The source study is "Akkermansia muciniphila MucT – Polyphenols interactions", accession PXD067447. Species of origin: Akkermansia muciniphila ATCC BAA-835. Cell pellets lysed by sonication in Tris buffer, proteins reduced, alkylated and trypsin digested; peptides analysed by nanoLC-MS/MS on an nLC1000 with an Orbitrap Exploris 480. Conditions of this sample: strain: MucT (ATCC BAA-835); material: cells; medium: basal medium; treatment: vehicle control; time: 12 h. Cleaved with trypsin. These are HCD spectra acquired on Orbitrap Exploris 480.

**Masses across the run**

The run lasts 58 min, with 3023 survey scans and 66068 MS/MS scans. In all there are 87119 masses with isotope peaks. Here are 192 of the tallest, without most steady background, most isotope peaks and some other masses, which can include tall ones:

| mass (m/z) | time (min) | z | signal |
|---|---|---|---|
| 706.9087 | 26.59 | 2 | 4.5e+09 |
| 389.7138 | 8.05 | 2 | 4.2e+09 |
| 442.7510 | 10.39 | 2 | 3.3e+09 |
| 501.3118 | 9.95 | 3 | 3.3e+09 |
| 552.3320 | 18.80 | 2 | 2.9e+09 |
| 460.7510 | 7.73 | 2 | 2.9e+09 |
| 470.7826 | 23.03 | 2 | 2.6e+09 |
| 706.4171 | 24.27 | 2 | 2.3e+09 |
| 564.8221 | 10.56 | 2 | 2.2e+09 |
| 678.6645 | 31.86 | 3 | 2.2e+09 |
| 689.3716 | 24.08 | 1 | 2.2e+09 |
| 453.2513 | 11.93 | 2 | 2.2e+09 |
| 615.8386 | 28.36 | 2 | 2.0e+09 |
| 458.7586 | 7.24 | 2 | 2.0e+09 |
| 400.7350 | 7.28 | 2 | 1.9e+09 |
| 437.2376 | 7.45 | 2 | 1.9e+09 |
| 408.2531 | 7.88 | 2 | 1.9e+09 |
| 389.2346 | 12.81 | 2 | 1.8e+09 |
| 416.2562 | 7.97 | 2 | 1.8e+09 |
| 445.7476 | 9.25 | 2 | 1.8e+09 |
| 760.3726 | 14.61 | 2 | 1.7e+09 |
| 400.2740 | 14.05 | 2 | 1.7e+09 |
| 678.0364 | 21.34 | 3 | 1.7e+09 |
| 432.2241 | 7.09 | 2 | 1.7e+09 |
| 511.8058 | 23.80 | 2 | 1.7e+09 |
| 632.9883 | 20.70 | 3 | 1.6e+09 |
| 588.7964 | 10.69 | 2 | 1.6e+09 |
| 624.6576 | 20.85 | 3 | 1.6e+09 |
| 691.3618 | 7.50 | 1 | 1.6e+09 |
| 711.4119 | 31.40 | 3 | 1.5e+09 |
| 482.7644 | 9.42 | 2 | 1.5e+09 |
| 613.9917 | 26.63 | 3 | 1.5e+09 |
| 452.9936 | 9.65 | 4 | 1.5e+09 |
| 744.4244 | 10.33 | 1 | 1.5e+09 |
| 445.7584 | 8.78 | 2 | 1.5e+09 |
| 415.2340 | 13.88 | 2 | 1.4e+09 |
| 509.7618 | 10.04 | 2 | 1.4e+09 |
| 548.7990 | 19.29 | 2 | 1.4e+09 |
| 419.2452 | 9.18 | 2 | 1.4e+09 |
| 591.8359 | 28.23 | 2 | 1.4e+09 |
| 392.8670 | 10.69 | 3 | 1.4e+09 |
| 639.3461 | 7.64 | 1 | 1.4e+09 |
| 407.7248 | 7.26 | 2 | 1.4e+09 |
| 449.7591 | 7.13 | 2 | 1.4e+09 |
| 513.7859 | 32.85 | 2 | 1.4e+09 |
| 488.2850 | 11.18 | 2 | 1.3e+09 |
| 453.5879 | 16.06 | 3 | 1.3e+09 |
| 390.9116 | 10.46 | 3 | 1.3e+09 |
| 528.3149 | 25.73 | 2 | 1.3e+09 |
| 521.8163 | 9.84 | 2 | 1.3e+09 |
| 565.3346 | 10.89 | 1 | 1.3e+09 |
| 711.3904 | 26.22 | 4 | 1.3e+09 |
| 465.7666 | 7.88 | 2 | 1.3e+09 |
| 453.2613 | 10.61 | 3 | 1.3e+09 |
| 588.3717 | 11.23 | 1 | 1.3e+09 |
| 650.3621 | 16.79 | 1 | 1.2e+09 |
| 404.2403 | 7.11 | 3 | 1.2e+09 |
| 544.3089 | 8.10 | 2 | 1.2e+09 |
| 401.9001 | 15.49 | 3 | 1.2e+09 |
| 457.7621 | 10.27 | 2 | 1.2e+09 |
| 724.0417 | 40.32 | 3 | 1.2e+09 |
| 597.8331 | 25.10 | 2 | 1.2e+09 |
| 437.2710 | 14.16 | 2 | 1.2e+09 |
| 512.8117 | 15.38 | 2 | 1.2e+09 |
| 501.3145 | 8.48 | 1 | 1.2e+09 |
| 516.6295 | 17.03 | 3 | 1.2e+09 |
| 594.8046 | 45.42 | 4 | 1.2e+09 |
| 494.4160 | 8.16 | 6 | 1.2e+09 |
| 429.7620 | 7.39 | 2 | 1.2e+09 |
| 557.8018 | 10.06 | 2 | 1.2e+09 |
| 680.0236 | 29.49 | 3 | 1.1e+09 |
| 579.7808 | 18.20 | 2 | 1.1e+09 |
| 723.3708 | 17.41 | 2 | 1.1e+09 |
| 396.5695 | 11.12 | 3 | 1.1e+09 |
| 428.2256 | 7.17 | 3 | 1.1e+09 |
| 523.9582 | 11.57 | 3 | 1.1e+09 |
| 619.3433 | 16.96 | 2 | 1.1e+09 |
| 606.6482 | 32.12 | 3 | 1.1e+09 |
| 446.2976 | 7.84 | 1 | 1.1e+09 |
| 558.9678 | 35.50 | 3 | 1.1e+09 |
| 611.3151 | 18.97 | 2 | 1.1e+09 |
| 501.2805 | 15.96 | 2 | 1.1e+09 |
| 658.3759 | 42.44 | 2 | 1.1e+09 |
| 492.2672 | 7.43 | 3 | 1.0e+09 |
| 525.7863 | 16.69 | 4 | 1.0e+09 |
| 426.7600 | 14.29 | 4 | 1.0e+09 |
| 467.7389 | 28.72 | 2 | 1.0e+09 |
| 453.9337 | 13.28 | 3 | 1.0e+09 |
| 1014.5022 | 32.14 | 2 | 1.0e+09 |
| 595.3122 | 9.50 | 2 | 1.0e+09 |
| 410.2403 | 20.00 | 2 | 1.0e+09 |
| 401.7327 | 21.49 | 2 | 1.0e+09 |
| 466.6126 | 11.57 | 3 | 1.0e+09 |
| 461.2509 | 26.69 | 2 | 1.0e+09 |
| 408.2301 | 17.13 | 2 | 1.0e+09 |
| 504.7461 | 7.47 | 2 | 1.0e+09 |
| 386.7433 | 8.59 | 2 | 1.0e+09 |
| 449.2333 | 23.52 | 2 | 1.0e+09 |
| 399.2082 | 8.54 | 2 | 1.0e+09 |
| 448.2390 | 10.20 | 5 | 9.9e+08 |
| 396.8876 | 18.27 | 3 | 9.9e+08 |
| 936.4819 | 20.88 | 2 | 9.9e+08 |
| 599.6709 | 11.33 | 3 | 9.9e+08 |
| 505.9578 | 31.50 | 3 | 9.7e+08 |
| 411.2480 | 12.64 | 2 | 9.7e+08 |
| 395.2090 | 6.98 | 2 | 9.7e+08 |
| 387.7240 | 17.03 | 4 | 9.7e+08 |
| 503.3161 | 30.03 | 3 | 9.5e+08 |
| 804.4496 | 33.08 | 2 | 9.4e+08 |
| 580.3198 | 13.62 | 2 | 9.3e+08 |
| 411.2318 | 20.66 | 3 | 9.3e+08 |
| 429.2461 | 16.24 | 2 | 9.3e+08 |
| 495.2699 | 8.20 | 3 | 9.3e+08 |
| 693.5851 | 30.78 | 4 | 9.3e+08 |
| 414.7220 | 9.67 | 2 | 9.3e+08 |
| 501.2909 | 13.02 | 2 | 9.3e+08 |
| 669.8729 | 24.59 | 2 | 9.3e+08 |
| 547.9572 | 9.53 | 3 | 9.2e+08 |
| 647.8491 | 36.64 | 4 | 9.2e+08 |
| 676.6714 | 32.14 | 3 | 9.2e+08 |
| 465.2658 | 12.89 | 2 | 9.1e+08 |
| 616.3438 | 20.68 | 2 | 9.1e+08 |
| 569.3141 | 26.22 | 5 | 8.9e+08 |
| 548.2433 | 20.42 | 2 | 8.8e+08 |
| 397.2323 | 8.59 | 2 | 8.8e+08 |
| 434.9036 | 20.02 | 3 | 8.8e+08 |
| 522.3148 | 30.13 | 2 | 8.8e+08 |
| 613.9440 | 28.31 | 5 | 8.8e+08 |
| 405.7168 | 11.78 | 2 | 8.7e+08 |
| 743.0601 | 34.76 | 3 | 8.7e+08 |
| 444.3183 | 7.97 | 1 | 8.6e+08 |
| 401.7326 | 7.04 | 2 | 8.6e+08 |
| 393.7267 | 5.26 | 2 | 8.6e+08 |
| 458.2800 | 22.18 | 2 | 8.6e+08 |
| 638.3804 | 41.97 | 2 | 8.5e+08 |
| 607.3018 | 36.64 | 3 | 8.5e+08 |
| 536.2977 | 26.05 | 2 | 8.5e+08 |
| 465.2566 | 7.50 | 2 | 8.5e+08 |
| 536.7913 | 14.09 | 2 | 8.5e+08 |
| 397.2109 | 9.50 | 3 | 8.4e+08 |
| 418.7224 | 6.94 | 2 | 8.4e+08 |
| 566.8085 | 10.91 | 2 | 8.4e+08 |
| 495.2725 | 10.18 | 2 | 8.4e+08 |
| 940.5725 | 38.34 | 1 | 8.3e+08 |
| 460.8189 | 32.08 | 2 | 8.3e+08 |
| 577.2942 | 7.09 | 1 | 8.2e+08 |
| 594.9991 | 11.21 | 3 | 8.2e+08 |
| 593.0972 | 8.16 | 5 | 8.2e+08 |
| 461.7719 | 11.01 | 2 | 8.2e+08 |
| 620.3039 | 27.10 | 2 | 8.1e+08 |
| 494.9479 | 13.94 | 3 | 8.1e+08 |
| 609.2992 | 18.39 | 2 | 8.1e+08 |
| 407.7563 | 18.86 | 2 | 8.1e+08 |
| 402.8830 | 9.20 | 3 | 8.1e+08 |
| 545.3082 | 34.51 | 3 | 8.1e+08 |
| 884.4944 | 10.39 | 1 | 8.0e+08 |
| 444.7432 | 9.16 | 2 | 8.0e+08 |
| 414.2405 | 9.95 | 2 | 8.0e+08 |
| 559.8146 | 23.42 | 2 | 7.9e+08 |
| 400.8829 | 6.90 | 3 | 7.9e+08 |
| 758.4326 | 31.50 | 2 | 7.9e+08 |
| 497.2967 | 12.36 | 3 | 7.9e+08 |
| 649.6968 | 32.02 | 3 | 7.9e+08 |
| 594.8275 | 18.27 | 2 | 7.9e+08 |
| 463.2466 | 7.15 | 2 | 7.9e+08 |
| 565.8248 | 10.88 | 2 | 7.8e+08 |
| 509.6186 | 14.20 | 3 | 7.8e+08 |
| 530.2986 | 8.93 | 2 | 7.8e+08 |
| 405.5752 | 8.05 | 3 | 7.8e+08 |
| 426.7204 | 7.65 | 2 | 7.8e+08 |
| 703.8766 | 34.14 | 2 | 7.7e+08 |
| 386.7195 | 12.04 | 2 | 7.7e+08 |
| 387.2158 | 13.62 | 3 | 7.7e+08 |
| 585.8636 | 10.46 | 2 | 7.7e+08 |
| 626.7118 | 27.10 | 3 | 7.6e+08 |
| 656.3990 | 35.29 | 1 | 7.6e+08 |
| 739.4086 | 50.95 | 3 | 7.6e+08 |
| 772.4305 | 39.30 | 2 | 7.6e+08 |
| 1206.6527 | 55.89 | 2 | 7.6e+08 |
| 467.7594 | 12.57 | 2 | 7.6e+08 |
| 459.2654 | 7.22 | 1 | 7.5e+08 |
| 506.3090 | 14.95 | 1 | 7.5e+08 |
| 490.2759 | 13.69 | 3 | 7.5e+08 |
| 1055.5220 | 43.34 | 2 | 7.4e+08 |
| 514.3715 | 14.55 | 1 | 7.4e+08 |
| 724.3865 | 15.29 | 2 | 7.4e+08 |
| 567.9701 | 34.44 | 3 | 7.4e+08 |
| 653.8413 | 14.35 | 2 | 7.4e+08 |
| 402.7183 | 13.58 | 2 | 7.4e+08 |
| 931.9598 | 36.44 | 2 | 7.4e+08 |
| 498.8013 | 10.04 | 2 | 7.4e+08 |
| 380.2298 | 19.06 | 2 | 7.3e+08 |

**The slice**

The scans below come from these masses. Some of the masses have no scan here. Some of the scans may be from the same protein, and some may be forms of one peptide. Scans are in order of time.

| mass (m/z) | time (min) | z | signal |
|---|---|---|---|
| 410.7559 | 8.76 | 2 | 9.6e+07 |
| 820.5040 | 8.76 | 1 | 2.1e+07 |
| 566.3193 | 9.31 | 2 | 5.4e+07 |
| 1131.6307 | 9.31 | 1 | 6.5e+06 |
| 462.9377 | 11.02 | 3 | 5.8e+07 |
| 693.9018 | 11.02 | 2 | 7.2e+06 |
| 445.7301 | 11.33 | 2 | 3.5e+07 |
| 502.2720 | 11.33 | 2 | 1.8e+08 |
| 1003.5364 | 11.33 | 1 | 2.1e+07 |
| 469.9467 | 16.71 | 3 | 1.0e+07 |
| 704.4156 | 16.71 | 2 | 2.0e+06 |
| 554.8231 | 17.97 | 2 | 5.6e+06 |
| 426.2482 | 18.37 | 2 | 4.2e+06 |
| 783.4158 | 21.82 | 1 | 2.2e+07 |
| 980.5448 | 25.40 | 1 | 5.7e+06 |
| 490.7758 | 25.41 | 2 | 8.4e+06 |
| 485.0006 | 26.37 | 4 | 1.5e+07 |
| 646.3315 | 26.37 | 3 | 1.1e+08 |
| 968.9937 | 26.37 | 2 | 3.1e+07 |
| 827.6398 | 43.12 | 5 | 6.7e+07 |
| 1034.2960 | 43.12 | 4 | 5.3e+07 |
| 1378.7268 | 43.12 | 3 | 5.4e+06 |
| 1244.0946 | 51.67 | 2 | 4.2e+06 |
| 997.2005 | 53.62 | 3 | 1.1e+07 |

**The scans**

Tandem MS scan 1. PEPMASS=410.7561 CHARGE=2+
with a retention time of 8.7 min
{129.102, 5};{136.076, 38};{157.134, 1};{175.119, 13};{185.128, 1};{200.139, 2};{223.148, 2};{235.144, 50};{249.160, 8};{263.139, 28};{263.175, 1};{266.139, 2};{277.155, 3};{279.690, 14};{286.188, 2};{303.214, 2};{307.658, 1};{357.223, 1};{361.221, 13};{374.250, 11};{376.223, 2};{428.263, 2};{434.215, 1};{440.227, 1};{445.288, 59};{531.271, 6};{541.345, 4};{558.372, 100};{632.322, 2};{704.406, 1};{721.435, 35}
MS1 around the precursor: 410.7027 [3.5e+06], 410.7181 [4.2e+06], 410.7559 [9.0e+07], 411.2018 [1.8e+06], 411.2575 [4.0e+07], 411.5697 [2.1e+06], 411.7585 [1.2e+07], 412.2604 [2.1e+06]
Call: VYIAAKR
Match probability: 99%
Fragment annotation: 136.076 immonium Y, 157.134 internal IA-CO, 175.119 y1, 185.128 internal IA, 200.139 internal AK, 223.148 y4++, 235.144 a2, 249.160 internal YI-CO, 263.139 b2, 277.155 internal YI, 279.690 y5++, 286.188 y2-NH3, 303.214 y2, 357.223 y3-NH3, 361.221 y6++, 374.250 y3, 376.223 b3, 428.263 y4-NH3, 445.288 y4, 541.345 y5-NH3, 558.372 y5, 704.406 y6-NH3, 721.435 y6

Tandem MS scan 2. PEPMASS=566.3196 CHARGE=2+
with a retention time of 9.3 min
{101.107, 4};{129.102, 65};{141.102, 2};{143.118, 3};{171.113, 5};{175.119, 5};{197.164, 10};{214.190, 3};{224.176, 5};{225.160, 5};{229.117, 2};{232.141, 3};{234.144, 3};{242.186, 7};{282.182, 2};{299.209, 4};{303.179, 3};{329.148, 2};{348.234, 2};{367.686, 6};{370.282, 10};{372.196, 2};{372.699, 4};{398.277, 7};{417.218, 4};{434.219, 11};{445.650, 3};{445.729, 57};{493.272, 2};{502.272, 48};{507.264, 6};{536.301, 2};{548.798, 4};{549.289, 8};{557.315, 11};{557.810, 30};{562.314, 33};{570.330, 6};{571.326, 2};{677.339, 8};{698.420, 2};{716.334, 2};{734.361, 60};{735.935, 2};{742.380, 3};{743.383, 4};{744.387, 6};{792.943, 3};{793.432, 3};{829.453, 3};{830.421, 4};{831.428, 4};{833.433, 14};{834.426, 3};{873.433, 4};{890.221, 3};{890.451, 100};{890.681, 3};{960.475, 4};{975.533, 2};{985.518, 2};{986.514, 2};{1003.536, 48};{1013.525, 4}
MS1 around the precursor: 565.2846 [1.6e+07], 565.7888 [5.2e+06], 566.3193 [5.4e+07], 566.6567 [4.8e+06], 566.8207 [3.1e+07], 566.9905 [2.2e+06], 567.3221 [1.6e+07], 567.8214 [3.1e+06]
Call: KLGVGDKMAGR
Match probability: 99%
Fragment annotation: 101.107 a1, 143.118 internal LG-CO, 171.113 internal LG, 175.119 y1, 214.190 a2, 224.176 b2-H2O, 225.160 b2-NH3, 232.141 y2, 242.186 b2, 282.182 b3-NH3, 299.209 b3, 303.179 y3, 329.148 internal GVGD, 367.686 y7++, 370.282 a4, 398.277 b4, 417.218 y8++, 434.219 y4, 445.729 y9++, 493.272 y10-H2O++, 502.272 y10++, 557.315 p-H2O++, 557.810 p-NH3++, 562.314 y5, 570.330 b6, 677.339 y6, 698.420 b7, 734.361 y7, 829.453 b8, 833.433 y8, 873.433 y9-NH3, 890.451 y9, 985.518 y10-H2O, 986.514 y10-NH3, 1003.536 y10

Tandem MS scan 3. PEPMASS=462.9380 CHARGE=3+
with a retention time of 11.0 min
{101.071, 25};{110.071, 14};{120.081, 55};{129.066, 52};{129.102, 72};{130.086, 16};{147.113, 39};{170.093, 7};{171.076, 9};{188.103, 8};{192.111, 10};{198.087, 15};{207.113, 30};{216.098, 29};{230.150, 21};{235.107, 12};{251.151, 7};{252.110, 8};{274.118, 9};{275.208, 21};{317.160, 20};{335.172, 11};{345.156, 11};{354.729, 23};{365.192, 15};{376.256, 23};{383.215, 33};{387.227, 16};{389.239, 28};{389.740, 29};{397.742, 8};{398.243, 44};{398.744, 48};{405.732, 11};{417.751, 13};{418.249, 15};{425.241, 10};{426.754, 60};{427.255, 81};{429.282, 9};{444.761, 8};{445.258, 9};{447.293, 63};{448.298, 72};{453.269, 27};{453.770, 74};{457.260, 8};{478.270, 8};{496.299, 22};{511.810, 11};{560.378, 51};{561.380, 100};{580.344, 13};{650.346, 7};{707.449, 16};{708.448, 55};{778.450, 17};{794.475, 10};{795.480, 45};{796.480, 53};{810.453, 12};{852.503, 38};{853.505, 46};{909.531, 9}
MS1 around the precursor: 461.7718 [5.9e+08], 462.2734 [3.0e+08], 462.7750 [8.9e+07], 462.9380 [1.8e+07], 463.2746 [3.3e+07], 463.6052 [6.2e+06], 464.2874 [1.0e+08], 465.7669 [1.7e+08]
Call: LNHLVADKIHAR
Match probability: 90%
Fragment annotation: 110.071 immonium H, 192.111 y3++, 365.192 b3, 383.215 y3, 387.227 y10+++, 405.732 y7++, 425.241 y11+++, 457.260 p-NH3+++, 478.270 b4, 496.299 y4, 511.810 y9++, 580.344 y10++, 810.453 y7, 909.531 y8
Likely interfering peptide: AGSFLATKK [z=2] - 129.066 b2, 147.113 y1, 216.098 b3, 275.208 y2, 376.256 y3, 447.293 y4, 560.378 y5, 707.449 y6, 794.475 y7

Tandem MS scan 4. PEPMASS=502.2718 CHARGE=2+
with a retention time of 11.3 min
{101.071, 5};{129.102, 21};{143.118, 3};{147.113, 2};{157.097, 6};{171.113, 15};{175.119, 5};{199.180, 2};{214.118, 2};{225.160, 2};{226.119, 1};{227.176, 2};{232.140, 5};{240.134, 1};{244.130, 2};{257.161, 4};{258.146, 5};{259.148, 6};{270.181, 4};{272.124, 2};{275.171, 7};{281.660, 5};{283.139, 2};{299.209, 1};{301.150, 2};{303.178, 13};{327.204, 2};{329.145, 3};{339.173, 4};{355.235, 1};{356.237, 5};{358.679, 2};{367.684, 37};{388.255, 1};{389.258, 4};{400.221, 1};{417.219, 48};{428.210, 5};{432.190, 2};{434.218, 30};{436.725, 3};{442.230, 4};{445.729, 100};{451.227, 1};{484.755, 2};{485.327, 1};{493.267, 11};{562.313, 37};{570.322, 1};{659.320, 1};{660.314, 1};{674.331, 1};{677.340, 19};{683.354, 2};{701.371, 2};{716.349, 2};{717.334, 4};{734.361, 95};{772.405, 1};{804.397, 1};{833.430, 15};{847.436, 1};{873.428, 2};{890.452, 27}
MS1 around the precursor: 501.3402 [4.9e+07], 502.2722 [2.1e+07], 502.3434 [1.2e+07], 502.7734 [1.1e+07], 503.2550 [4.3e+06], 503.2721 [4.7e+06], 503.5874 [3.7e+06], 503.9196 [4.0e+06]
Against scan 2, the neutral mass is about 128.10 Da lighter. Recurring here: that scan's y5, y6, y7, y7++, y8, y8++, y9 and y9++. Shifted by that mass: scan 2's b3 to 171.113 (b2 here), b4 to 270.181 (b3 here), b6 to 442.230 (b5 here), b7 to 570.322 (b6 here), b8 to 701.371 (b7 here).
Call: LGVGDKMAGR
Match probability: 99%
Fragment annotation: 129.102 internal GV-CO, 143.118 a2, 157.097 internal GV, 171.113 b2, 175.119 y1, 214.118 internal GVG, 232.140 y2, 244.130 internal DK, 270.181 b3, 272.124 internal VGD, 281.660 y5++, 299.209 a4, 301.150 internal GDK, 303.178 y3, 327.204 b4, 329.145 internal GVGD, 339.173 y6++, 358.679 y7-H2O++, 367.684 y7++, 400.221 internal VGDK, 417.219 y8++, 432.190 internal GDKM, 434.218 y4, 436.725 y9-H2O++, 442.230 b5, 445.729 y9++, 493.267 p-H2O++, 562.313 y5, 570.322 b6, 660.314 y6-NH3, 677.340 y6, 683.354 b7-H2O, 701.371 b7, 716.349 y7-H2O, 717.334 y7-NH3, 734.361 y7, 772.405 b8, 833.430 y8, 873.428 y9-NH3, 890.452 y9

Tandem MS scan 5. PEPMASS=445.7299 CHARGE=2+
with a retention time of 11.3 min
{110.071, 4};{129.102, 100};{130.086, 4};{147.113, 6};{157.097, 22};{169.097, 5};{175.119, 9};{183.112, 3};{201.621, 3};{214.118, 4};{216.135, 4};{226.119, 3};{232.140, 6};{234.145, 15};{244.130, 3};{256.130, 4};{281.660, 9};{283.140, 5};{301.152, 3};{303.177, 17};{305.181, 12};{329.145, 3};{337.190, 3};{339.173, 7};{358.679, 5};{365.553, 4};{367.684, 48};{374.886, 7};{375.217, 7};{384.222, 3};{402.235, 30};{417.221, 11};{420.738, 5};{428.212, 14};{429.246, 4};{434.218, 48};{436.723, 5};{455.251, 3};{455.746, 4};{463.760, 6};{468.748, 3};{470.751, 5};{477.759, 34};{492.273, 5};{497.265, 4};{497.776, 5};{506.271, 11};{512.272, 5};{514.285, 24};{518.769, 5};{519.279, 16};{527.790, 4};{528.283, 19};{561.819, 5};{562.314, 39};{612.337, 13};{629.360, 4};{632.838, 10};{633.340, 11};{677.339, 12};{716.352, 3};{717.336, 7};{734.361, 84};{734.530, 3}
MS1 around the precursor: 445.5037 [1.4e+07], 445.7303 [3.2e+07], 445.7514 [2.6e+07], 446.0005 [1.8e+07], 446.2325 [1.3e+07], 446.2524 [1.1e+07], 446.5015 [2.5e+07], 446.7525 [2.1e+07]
Relative to scan 4, this peptide measures about 113.08 Da lighter. The two peak together, so the shorter may have broken off the longer in the ion source. Shared peaks include that scan's y4, y5, y5++, y6, y6++, y7, y7++ and y8++. Moved by the same mass: that scan's b3 to 157.097 (b2 here), b4 to 214.118 (b3 here), b5 to 329.145 (b4 here).
Call: GVGDKMAGR
Match probability: 99%
Fragment annotation: 129.102 a2, 157.097 b2, 175.119 y1, 214.118 b3, 216.135 internal DK-CO, 232.140 y2, 244.130 internal DK, 281.660 y5++, 301.152 a4, 303.177 y3, 329.145 b4, 339.173 y6++, 367.684 y7++, 417.221 y8++, 434.218 y4, 436.723 p-H2O++, 562.314 y5, 677.339 y6, 717.336 y7-NH3, 734.361 y7

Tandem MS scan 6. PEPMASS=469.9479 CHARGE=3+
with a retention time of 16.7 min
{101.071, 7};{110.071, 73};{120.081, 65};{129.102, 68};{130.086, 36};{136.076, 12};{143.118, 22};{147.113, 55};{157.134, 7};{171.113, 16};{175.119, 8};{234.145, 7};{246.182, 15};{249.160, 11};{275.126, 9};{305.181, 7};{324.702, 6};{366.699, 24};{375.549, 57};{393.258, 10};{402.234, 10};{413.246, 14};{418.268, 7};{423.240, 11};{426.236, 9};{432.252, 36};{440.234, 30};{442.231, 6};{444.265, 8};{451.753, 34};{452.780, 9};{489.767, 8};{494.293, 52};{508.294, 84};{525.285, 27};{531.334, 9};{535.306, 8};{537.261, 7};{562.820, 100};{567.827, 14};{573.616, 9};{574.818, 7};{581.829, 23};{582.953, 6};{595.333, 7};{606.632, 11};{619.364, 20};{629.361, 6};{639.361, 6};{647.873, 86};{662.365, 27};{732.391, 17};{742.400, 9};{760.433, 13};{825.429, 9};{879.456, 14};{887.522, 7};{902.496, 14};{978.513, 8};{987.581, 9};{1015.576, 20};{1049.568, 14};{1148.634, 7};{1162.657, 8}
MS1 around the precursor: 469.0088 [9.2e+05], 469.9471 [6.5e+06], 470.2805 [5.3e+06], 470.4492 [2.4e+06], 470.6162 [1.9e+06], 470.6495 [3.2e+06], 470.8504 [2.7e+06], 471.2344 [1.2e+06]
Call: LGIHARPAAQFVK
Match probability: 99%
Fragment annotation: 101.071 immonium Q, 110.071 immonium H, 120.081 immonium F, 129.102 y1-H2O, 130.086 y1-NH3, 143.118 a2, 147.113 y1, 171.113 b2, 246.182 y2, 324.702 b6++, 375.549 y10+++, 413.246 y11+++, 432.252 y12+++, 444.265 b9++, 494.293 y9++, 508.294 b10++, 562.820 y10++, 581.829 b11++, 619.364 y11++, 639.361 y12-NH3++, 647.873 y12++, 760.433 y7, 887.522 b9, 987.581 y9, 1015.576 b10, 1162.657 b11

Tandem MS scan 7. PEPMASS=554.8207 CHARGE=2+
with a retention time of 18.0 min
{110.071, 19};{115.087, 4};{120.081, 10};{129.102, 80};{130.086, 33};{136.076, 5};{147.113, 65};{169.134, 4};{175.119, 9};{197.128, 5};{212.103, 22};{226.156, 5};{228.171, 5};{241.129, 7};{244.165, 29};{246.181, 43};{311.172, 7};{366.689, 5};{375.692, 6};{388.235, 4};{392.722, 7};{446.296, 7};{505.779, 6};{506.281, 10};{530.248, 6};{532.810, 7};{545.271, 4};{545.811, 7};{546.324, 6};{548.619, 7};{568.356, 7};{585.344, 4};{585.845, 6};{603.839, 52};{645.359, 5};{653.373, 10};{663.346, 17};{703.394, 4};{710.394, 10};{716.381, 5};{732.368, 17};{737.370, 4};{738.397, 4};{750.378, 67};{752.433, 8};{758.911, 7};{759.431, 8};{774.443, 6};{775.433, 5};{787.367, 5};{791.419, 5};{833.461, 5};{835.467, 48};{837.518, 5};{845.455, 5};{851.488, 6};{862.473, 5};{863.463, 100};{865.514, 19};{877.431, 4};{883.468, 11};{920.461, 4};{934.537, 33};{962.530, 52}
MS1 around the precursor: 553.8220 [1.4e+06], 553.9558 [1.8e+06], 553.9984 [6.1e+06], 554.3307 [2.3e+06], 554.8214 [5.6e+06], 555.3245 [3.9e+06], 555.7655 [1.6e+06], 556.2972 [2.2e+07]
Call: TRIYESIVK
Match probability: 99%
Fragment annotation: 129.102 y1-H2O, 130.086 y1-NH3, 136.076 immonium Y, 147.113 y1, 228.171 y2-H2O, 241.129 b2-NH3, 246.181 y2, 366.689 b6-H2O++, 375.692 b6++, 446.296 y4, 545.811 p-H2O++, 663.346 b5, 732.368 b6-H2O, 738.397 y6, 750.378 b6, 835.467 a7, 845.455 b7-H2O, 851.488 y7, 863.463 b7, 934.537 a8, 962.530 b8

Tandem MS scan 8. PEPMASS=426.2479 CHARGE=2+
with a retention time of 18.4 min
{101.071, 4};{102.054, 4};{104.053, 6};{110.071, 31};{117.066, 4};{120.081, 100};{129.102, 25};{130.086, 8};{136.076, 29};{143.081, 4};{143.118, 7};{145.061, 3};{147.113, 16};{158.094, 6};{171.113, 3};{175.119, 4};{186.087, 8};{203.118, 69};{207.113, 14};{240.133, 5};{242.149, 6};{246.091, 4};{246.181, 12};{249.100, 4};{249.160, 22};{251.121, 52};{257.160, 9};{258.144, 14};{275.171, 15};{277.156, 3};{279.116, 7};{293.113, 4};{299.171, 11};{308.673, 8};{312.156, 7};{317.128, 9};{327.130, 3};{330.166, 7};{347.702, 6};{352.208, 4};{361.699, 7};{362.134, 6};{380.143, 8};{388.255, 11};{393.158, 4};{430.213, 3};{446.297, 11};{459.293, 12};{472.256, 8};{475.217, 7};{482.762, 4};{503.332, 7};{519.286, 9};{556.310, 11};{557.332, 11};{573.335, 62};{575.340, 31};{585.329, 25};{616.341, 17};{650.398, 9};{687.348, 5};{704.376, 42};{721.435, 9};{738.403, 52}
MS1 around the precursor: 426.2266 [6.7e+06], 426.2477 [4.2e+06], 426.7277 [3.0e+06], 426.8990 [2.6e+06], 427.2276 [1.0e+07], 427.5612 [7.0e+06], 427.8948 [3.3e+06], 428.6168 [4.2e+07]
Relative to scan 7, the neutral mass is about 257.15 Da lighter. Recurring here: that scan's y1, y2, y4 and y6.
Call: IYESIVK
Match probability: 99%
Fragment annotation: 102.054 immonium E, 129.102 y1-H2O, 130.086 y1-NH3, 136.076 immonium Y, 147.113 y1, 246.181 y2, 249.160 a2, 277.156 b2, 312.156 internal ESI-H2O, 330.166 internal ESI, 362.134 internal YES-H2O, 380.143 internal YES, 446.297 y4, 475.217 b4-H2O, 557.332 y5-H2O, 575.340 y5, 738.403 y6

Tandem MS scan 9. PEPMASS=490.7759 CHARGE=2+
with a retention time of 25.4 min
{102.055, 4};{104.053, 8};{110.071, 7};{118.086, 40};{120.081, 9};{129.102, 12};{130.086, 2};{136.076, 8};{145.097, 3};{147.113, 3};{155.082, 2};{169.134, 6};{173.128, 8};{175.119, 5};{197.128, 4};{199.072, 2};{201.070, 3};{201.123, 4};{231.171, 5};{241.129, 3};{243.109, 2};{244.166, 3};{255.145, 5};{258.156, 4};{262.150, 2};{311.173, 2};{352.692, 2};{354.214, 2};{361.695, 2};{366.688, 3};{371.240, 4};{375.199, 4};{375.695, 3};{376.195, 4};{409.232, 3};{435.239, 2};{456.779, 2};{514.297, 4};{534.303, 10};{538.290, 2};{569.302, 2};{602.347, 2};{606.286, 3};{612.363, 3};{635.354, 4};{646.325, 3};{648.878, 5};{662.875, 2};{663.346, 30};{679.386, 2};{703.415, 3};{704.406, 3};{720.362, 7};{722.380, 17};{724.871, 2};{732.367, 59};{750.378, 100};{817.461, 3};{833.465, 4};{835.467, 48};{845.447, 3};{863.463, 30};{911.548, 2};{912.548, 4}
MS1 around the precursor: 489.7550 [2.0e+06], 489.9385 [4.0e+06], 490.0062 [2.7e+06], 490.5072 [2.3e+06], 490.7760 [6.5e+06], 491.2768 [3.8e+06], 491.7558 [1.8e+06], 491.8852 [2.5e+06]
Against scan 7, the neutral mass is about 128.09 Da lighter. Shared peaks include scan 7's b5, b6, b6++ and b7.
Call: TRIYESIV
Match probability: 99%
Fragment annotation: 102.055 immonium E, 118.086 y1, 136.076 immonium Y, 173.128 internal SI-CO, 201.123 internal SI, 231.171 y2, 241.129 b2-NH3, 258.156 b2, 354.214 b3-NH3, 366.688 b6-H2O++, 371.240 b3, 375.695 b6++, 534.303 b4, 635.354 a5, 646.325 b5-NH3, 663.346 b5, 722.380 a6, 732.367 b6-H2O, 750.378 b6, 835.467 a7, 845.447 b7-H2O, 863.463 b7

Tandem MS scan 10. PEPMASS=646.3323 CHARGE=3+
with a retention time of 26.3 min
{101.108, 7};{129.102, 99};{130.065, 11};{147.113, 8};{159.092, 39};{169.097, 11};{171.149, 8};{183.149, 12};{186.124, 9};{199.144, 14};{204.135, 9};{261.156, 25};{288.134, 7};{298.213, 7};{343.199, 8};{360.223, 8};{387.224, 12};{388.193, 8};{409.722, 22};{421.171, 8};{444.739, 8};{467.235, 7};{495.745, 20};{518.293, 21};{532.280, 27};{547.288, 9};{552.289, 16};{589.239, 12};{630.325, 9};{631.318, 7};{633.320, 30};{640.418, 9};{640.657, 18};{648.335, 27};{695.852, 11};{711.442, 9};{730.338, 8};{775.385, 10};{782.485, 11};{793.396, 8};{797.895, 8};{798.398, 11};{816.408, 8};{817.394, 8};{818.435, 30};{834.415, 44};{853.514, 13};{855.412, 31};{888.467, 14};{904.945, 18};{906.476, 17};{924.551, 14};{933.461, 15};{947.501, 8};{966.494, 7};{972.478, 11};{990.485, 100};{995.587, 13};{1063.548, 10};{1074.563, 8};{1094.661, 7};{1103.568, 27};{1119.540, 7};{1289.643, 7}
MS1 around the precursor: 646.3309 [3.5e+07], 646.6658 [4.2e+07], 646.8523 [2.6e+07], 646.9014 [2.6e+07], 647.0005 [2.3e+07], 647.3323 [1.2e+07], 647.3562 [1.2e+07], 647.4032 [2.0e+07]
Call: KVDGFTWIGDGKDGTVGGK
Match probability: 99%
Fragment annotation: 101.108 a1, 129.102 y1-H2O, 147.113 y1, 159.092 immonium W, 186.124 y2-H2O, 204.135 y2, 261.156 y3, 288.134 internal TW, 343.199 b3, 360.223 y4, 409.722 y9++, 421.171 internal DGFT, 467.235 y10++, 495.745 y11++, 518.293 y6, 547.288 b5, 552.289 y12++, 630.325 b6-H2O, 633.320 y7, 640.657 p-NH3+++, 648.335 b6, 695.852 y14++, 797.895 y16++, 798.398 y16++ isotope, 816.408 b7-H2O, 817.394 b7-NH3, 818.435 y9, 834.415 b7, 855.412 y17++, 904.945 y18++, 933.461 y10, 947.501 b8, 972.478 y11-H2O, 990.485 y11, 1103.568 y12, 1119.540 b10, 1289.643 y13
Likely interfering peptide: VVVAAAAAPVSLPK [z=2] - 199.144 b2, 298.213 b3, 711.442 y7, 853.514 y9, 924.551 y10, 995.587 y11, 1094.661 y12

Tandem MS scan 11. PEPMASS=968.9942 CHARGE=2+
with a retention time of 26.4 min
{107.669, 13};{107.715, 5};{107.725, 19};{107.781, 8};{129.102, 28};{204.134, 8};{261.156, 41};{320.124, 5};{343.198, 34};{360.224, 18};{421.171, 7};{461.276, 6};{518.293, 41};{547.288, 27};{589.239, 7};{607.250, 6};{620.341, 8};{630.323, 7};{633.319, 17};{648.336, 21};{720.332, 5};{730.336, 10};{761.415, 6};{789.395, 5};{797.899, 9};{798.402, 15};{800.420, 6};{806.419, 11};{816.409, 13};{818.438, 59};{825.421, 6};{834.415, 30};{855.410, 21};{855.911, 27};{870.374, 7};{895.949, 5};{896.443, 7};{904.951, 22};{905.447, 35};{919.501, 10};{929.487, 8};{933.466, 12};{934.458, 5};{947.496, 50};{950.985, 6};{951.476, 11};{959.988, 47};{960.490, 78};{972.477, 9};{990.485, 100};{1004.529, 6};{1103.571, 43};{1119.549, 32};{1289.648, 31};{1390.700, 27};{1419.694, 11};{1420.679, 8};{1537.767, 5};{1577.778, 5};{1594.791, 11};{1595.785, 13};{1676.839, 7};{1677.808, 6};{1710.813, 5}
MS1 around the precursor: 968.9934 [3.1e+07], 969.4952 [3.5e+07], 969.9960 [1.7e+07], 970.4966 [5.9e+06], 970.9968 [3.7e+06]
Same neutral mass as scan 10, in a different charge state and at about the same time. Shared peaks include that scan's y9, y10, y11, y12, y13, y16++, y17++ and y18++.
Call: KVDGFTWIGDGKDGTVGGK
Match probability: 99%
Fragment annotation: 129.102 y1-H2O, 204.134 y2, 261.156 y3, 320.124 internal DGF, 343.198 b3, 360.224 y4, 421.171 internal DGFT, 461.276 y5, 518.293 y6, 547.288 b5, 620.341 a6, 630.323 b6-H2O, 633.319 y7, 648.336 b6, 761.415 y8, 797.899 y16++, 798.402 y16++ isotope, 800.420 y9-H2O, 806.419 a7, 816.409 b7-H2O, 818.438 y9, 834.415 b7, 855.410 y17++, 855.911 y17++ isotope, 895.949 b18++, 896.443 b18++ isotope, 904.951 y18++, 905.447 y18++ isotope, 919.501 a8, 929.487 b8-H2O, 933.466 y10, 947.496 b8, 959.988 p-H2O++, 960.490 p-NH3++, 972.477 y11-H2O, 990.485 y11, 1004.529 b9, 1103.571 y12, 1119.549 b10, 1289.648 y13, 1390.700 y14, 1419.694 b13, 1537.767 y15, 1577.778 b15, 1594.791 y16, 1595.785 y16 isotope, 1676.839 b16

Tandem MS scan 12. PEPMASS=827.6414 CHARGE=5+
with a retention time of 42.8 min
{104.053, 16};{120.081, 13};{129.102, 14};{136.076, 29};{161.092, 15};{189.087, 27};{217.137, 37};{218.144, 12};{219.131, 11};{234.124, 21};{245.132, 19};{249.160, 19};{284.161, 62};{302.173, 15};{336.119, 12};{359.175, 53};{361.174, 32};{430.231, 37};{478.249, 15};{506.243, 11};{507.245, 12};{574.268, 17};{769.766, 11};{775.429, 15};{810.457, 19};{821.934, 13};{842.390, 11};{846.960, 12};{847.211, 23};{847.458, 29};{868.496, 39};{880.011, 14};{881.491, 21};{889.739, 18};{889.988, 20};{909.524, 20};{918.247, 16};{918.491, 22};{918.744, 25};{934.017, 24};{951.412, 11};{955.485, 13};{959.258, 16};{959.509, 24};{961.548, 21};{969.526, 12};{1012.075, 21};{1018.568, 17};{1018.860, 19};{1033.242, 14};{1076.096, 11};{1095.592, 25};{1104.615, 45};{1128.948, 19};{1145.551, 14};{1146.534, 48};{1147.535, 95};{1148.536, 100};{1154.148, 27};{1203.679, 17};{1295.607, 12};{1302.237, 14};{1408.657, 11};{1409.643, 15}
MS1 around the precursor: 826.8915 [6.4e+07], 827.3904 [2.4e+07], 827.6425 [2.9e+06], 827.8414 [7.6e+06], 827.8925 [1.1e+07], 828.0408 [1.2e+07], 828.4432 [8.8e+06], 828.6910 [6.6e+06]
Call: STLYDGLTGEPFHNPVVVGQTYMLKLNHLVADKIHAR
Match probability: 90%
Fragment annotation: 104.053 immonium M, 120.081 immonium F, 136.076 immonium Y, 161.092 a2, 189.087 b2, 284.161 b3-H2O, 302.173 b3, 336.119 internal YDG, 769.766 y20+++, 810.457 y7, 880.011 y15++, 909.524 y8, 955.485 b18-NH3++, 961.548 y16++, 1012.075 y17++, 1033.242 y27+++, 1076.096 y18++, 1095.592 y19-H2O++, 1104.615 y19++, 1128.948 y30+++, 1154.148 y20++, 1203.679 y21++

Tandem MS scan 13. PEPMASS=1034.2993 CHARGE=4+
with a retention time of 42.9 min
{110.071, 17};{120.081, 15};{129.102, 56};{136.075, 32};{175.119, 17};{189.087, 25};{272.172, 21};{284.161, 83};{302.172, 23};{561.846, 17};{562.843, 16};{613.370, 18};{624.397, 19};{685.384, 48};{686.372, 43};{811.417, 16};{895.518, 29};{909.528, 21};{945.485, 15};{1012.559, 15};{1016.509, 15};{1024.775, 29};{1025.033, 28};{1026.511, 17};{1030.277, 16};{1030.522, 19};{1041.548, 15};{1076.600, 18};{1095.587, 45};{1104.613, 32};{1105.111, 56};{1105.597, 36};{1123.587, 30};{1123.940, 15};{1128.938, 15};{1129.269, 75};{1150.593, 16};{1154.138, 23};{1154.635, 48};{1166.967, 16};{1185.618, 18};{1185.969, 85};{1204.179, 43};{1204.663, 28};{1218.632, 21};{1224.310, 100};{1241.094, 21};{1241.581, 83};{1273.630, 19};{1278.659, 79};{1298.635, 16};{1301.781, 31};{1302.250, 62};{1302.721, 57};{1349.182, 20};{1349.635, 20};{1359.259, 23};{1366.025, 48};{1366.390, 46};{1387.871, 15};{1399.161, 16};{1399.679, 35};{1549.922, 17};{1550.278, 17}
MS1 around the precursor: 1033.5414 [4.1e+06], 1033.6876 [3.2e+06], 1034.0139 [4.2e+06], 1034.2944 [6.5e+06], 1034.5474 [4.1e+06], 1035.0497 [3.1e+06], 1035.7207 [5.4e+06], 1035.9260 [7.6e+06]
The same neutral mass as scan 12, at another charge and at about the same time. Shared peaks include scan 12's b2, b3, y8, y19++, y20++ and y30+++.
Call: STLYDGLTGEPFHNPVVVGQTYMLKLNHLVADKIHAR
Match probability: 90%
Fragment annotation: 110.071 immonium H, 120.081 immonium F, 136.075 immonium Y, 175.119 y1, 189.087 b2, 284.161 b3-H2O, 302.172 b3, 624.397 y5, 685.384 y12-NH3++, 909.528 y8, 1095.587 y19-H2O++, 1104.613 y19++, 1105.111 y19++ isotope, 1128.938 y30+++, 1154.138 y20++, 1154.635 y20++ isotope

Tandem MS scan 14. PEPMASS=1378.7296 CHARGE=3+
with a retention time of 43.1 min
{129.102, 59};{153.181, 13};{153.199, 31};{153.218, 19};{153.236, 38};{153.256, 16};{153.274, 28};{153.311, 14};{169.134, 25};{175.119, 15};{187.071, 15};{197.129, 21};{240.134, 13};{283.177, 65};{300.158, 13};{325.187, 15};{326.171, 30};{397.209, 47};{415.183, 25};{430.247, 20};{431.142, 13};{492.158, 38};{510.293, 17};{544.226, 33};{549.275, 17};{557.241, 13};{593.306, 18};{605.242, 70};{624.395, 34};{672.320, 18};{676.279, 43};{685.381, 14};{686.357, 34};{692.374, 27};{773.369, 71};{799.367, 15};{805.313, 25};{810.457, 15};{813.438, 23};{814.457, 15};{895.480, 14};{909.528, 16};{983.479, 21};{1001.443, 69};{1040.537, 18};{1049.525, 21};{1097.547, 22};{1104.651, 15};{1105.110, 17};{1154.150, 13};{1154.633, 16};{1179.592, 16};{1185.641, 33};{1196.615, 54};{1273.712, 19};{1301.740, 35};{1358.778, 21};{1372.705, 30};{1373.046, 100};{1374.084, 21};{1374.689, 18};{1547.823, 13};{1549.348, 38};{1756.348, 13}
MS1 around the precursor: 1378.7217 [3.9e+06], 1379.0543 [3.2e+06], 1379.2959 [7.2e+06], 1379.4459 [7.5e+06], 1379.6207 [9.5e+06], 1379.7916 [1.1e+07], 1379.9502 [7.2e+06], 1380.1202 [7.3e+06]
The same neutral mass as scan 13, in a different charge state and at about the same time. Recurring here: scan 13's y1, y5, y8 and y20++.
Call: STLYDGLTGEPFHNPVVVGQTYMLKLNHLVADKIHAR
Match probability: 90%
Fragment annotation: 175.119 y1, 624.395 y5, 810.457 y7, 909.528 y8, 1154.150 y20++, 1273.712 y11, 1301.740 y23++, 1373.046 p-NH3+++, 1374.689 b25++, 1549.348 y27++

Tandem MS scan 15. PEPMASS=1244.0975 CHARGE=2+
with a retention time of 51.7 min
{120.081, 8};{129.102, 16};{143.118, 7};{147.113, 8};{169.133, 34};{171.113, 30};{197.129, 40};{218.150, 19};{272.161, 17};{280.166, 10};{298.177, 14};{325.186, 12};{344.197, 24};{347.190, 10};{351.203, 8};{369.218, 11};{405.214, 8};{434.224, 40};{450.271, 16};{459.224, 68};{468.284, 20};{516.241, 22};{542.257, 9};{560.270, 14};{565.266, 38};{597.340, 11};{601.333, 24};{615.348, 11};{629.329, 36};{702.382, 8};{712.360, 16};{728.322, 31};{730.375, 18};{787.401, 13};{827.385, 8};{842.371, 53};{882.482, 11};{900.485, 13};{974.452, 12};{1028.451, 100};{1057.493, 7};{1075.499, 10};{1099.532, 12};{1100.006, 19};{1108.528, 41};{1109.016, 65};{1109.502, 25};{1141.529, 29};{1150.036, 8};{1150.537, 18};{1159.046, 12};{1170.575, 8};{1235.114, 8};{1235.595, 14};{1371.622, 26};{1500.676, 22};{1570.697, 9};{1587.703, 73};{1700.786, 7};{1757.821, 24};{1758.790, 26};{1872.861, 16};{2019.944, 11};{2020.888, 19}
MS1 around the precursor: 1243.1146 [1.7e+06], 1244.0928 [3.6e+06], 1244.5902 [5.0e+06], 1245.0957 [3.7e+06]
Call: VATPVFDGISEETIWNYMSEAK
Match probability: 99%
Fragment annotation: 120.081 immonium F, 129.102 y1-H2O, 143.118 a2, 147.113 y1, 169.133 internal PV-CO, 171.113 b2, 197.129 internal PV, 218.150 y2, 272.161 b3, 280.166 internal TPV-H2O, 298.177 internal TPV, 344.197 internal PVF, 347.190 y3, 351.203 b4-H2O, 369.218 b4, 434.224 y4, 450.271 b5-H2O, 459.224 internal PVFD, 468.284 b5, 565.266 y5, 597.340 b6-H2O, 615.348 b6, 629.329 internal PVFDGI, 702.382 a7, 712.360 b7-H2O, 728.322 y6, 730.375 b7, 787.401 b8, 842.371 y7, 882.482 b9-H2O, 900.485 b9, 1028.451 y8, 1100.006 y19-NH3++, 1108.528 y19++, 1141.529 y9, 1150.036 y20-H2O++, 1150.537 y20-NH3++, 1159.046 y20++, 1235.595 p-NH3++, 1371.622 y11, 1500.676 y12, 1570.697 y13-NH3, 1587.703 y13, 1700.786 y14, 1757.821 y15, 1872.861 y16

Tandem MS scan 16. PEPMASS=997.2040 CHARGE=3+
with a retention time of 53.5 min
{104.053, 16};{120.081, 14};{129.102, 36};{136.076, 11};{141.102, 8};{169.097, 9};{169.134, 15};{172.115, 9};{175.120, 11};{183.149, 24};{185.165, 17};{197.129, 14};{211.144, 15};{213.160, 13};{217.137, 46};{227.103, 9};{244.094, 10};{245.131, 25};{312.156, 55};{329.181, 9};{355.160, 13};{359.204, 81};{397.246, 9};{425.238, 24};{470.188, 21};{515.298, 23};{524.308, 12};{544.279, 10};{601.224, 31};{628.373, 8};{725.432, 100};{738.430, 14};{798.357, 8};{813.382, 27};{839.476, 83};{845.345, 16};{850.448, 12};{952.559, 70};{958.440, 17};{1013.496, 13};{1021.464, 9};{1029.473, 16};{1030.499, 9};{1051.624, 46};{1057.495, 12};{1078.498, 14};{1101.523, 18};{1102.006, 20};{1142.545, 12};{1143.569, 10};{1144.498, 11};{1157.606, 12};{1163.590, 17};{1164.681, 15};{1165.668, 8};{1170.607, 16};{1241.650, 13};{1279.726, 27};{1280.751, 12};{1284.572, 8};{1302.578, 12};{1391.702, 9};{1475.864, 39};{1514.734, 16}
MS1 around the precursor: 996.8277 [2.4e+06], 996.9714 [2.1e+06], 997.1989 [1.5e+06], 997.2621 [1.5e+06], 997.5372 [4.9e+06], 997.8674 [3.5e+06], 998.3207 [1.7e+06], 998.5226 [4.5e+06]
Call: IVPEQDMPFLADGTPVDIVLNPLGVPSR
Match probability: 90%
Fragment annotation: 104.053 immonium M, 120.081 immonium F, 169.134 internal VP-CO, 175.120 y1, 183.149 internal PL-CO, 185.165 a2, 197.129 internal VP, 211.144 internal PL, 213.160 b2, 227.103 internal PE, 244.094 internal QD, 312.156 internal PVD, 355.160 internal PEQ, 359.204 y3, 425.238 internal PVDI, 470.188 internal PEQD, 515.298 y5, 524.308 internal PVDIV, 544.279 internal PFLAD, 628.373 y6, 725.432 y7, 738.430 y14++, 813.382 b7, 839.476 y8, 952.559 y9, 1051.624 y10, 1057.495 b9, 1170.607 b10, 1279.726 y12, 1475.864 y14, 1514.734 b14

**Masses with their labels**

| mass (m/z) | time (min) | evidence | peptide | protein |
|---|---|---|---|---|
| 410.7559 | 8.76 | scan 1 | VYIAAKR | rpoB |
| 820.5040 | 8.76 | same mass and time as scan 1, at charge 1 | VYIAAKR | rpoB |
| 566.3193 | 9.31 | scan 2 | KLGVGDKMAGR | rpoB |
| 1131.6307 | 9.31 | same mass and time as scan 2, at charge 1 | KLGVGDKMAGR | rpoB |
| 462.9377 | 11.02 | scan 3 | LNHLVADKIHAR | rpoB |
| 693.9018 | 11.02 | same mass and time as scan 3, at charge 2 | LNHLVADKIHAR | rpoB |
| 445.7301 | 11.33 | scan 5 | GVGDKMAGR | rpoB |
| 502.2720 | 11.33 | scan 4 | LGVGDKMAGR | rpoB |
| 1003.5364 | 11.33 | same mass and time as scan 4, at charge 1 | LGVGDKMAGR | rpoB |
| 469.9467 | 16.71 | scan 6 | LGIHARPAAQFVK | Phosphotransferase system, phosphocarrier protein HPr (B2UML9) |
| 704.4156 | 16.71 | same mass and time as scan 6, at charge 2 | LGIHARPAAQFVK | Phosphotransferase system, phosphocarrier protein HPr (B2UML9) |
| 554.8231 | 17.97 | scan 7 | TRIYESIVK | rpoB |
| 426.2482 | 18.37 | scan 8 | IYESIVK | rpoB |
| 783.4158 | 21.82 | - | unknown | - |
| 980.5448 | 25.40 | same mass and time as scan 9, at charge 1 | TRIYESIV | rpoB |
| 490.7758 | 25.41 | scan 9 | TRIYESIV | rpoB |
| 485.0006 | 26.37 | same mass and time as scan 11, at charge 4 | KVDGFTWIGDGKDGTVGGK | rpoB |
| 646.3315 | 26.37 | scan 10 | KVDGFTWIGDGKDGTVGGK | rpoB |
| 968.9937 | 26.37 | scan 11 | KVDGFTWIGDGKDGTVGGK | rpoB |
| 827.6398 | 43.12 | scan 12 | STLYDGLTGEPFHNPVVVGQTYMLKLNHLVADKIHAR | rpoB |
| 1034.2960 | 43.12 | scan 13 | STLYDGLTGEPFHNPVVVGQTYMLKLNHLVADKIHAR | rpoB |
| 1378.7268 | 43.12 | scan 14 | STLYDGLTGEPFHNPVVVGQTYMLKLNHLVADKIHAR | rpoB |
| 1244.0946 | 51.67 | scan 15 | VATPVFDGISEETIWNYMSEAK | rpoB |
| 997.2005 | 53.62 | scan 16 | IVPEQDMPFLADGTPVDIVLNPLGVPSR | rpoB |

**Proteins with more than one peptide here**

- Scans 1, 2, 3, 4, 5, 7, 8, 9, 10, 11, 12, 13, 14, 15 and 16: 12 peptides of DNA-directed RNA polymerase subunit beta (rpoB, B2UQY2). These scans cover residues 1022-1039, 1049-1076, 1098-1175 and 1231-1239 of its 1312 residues.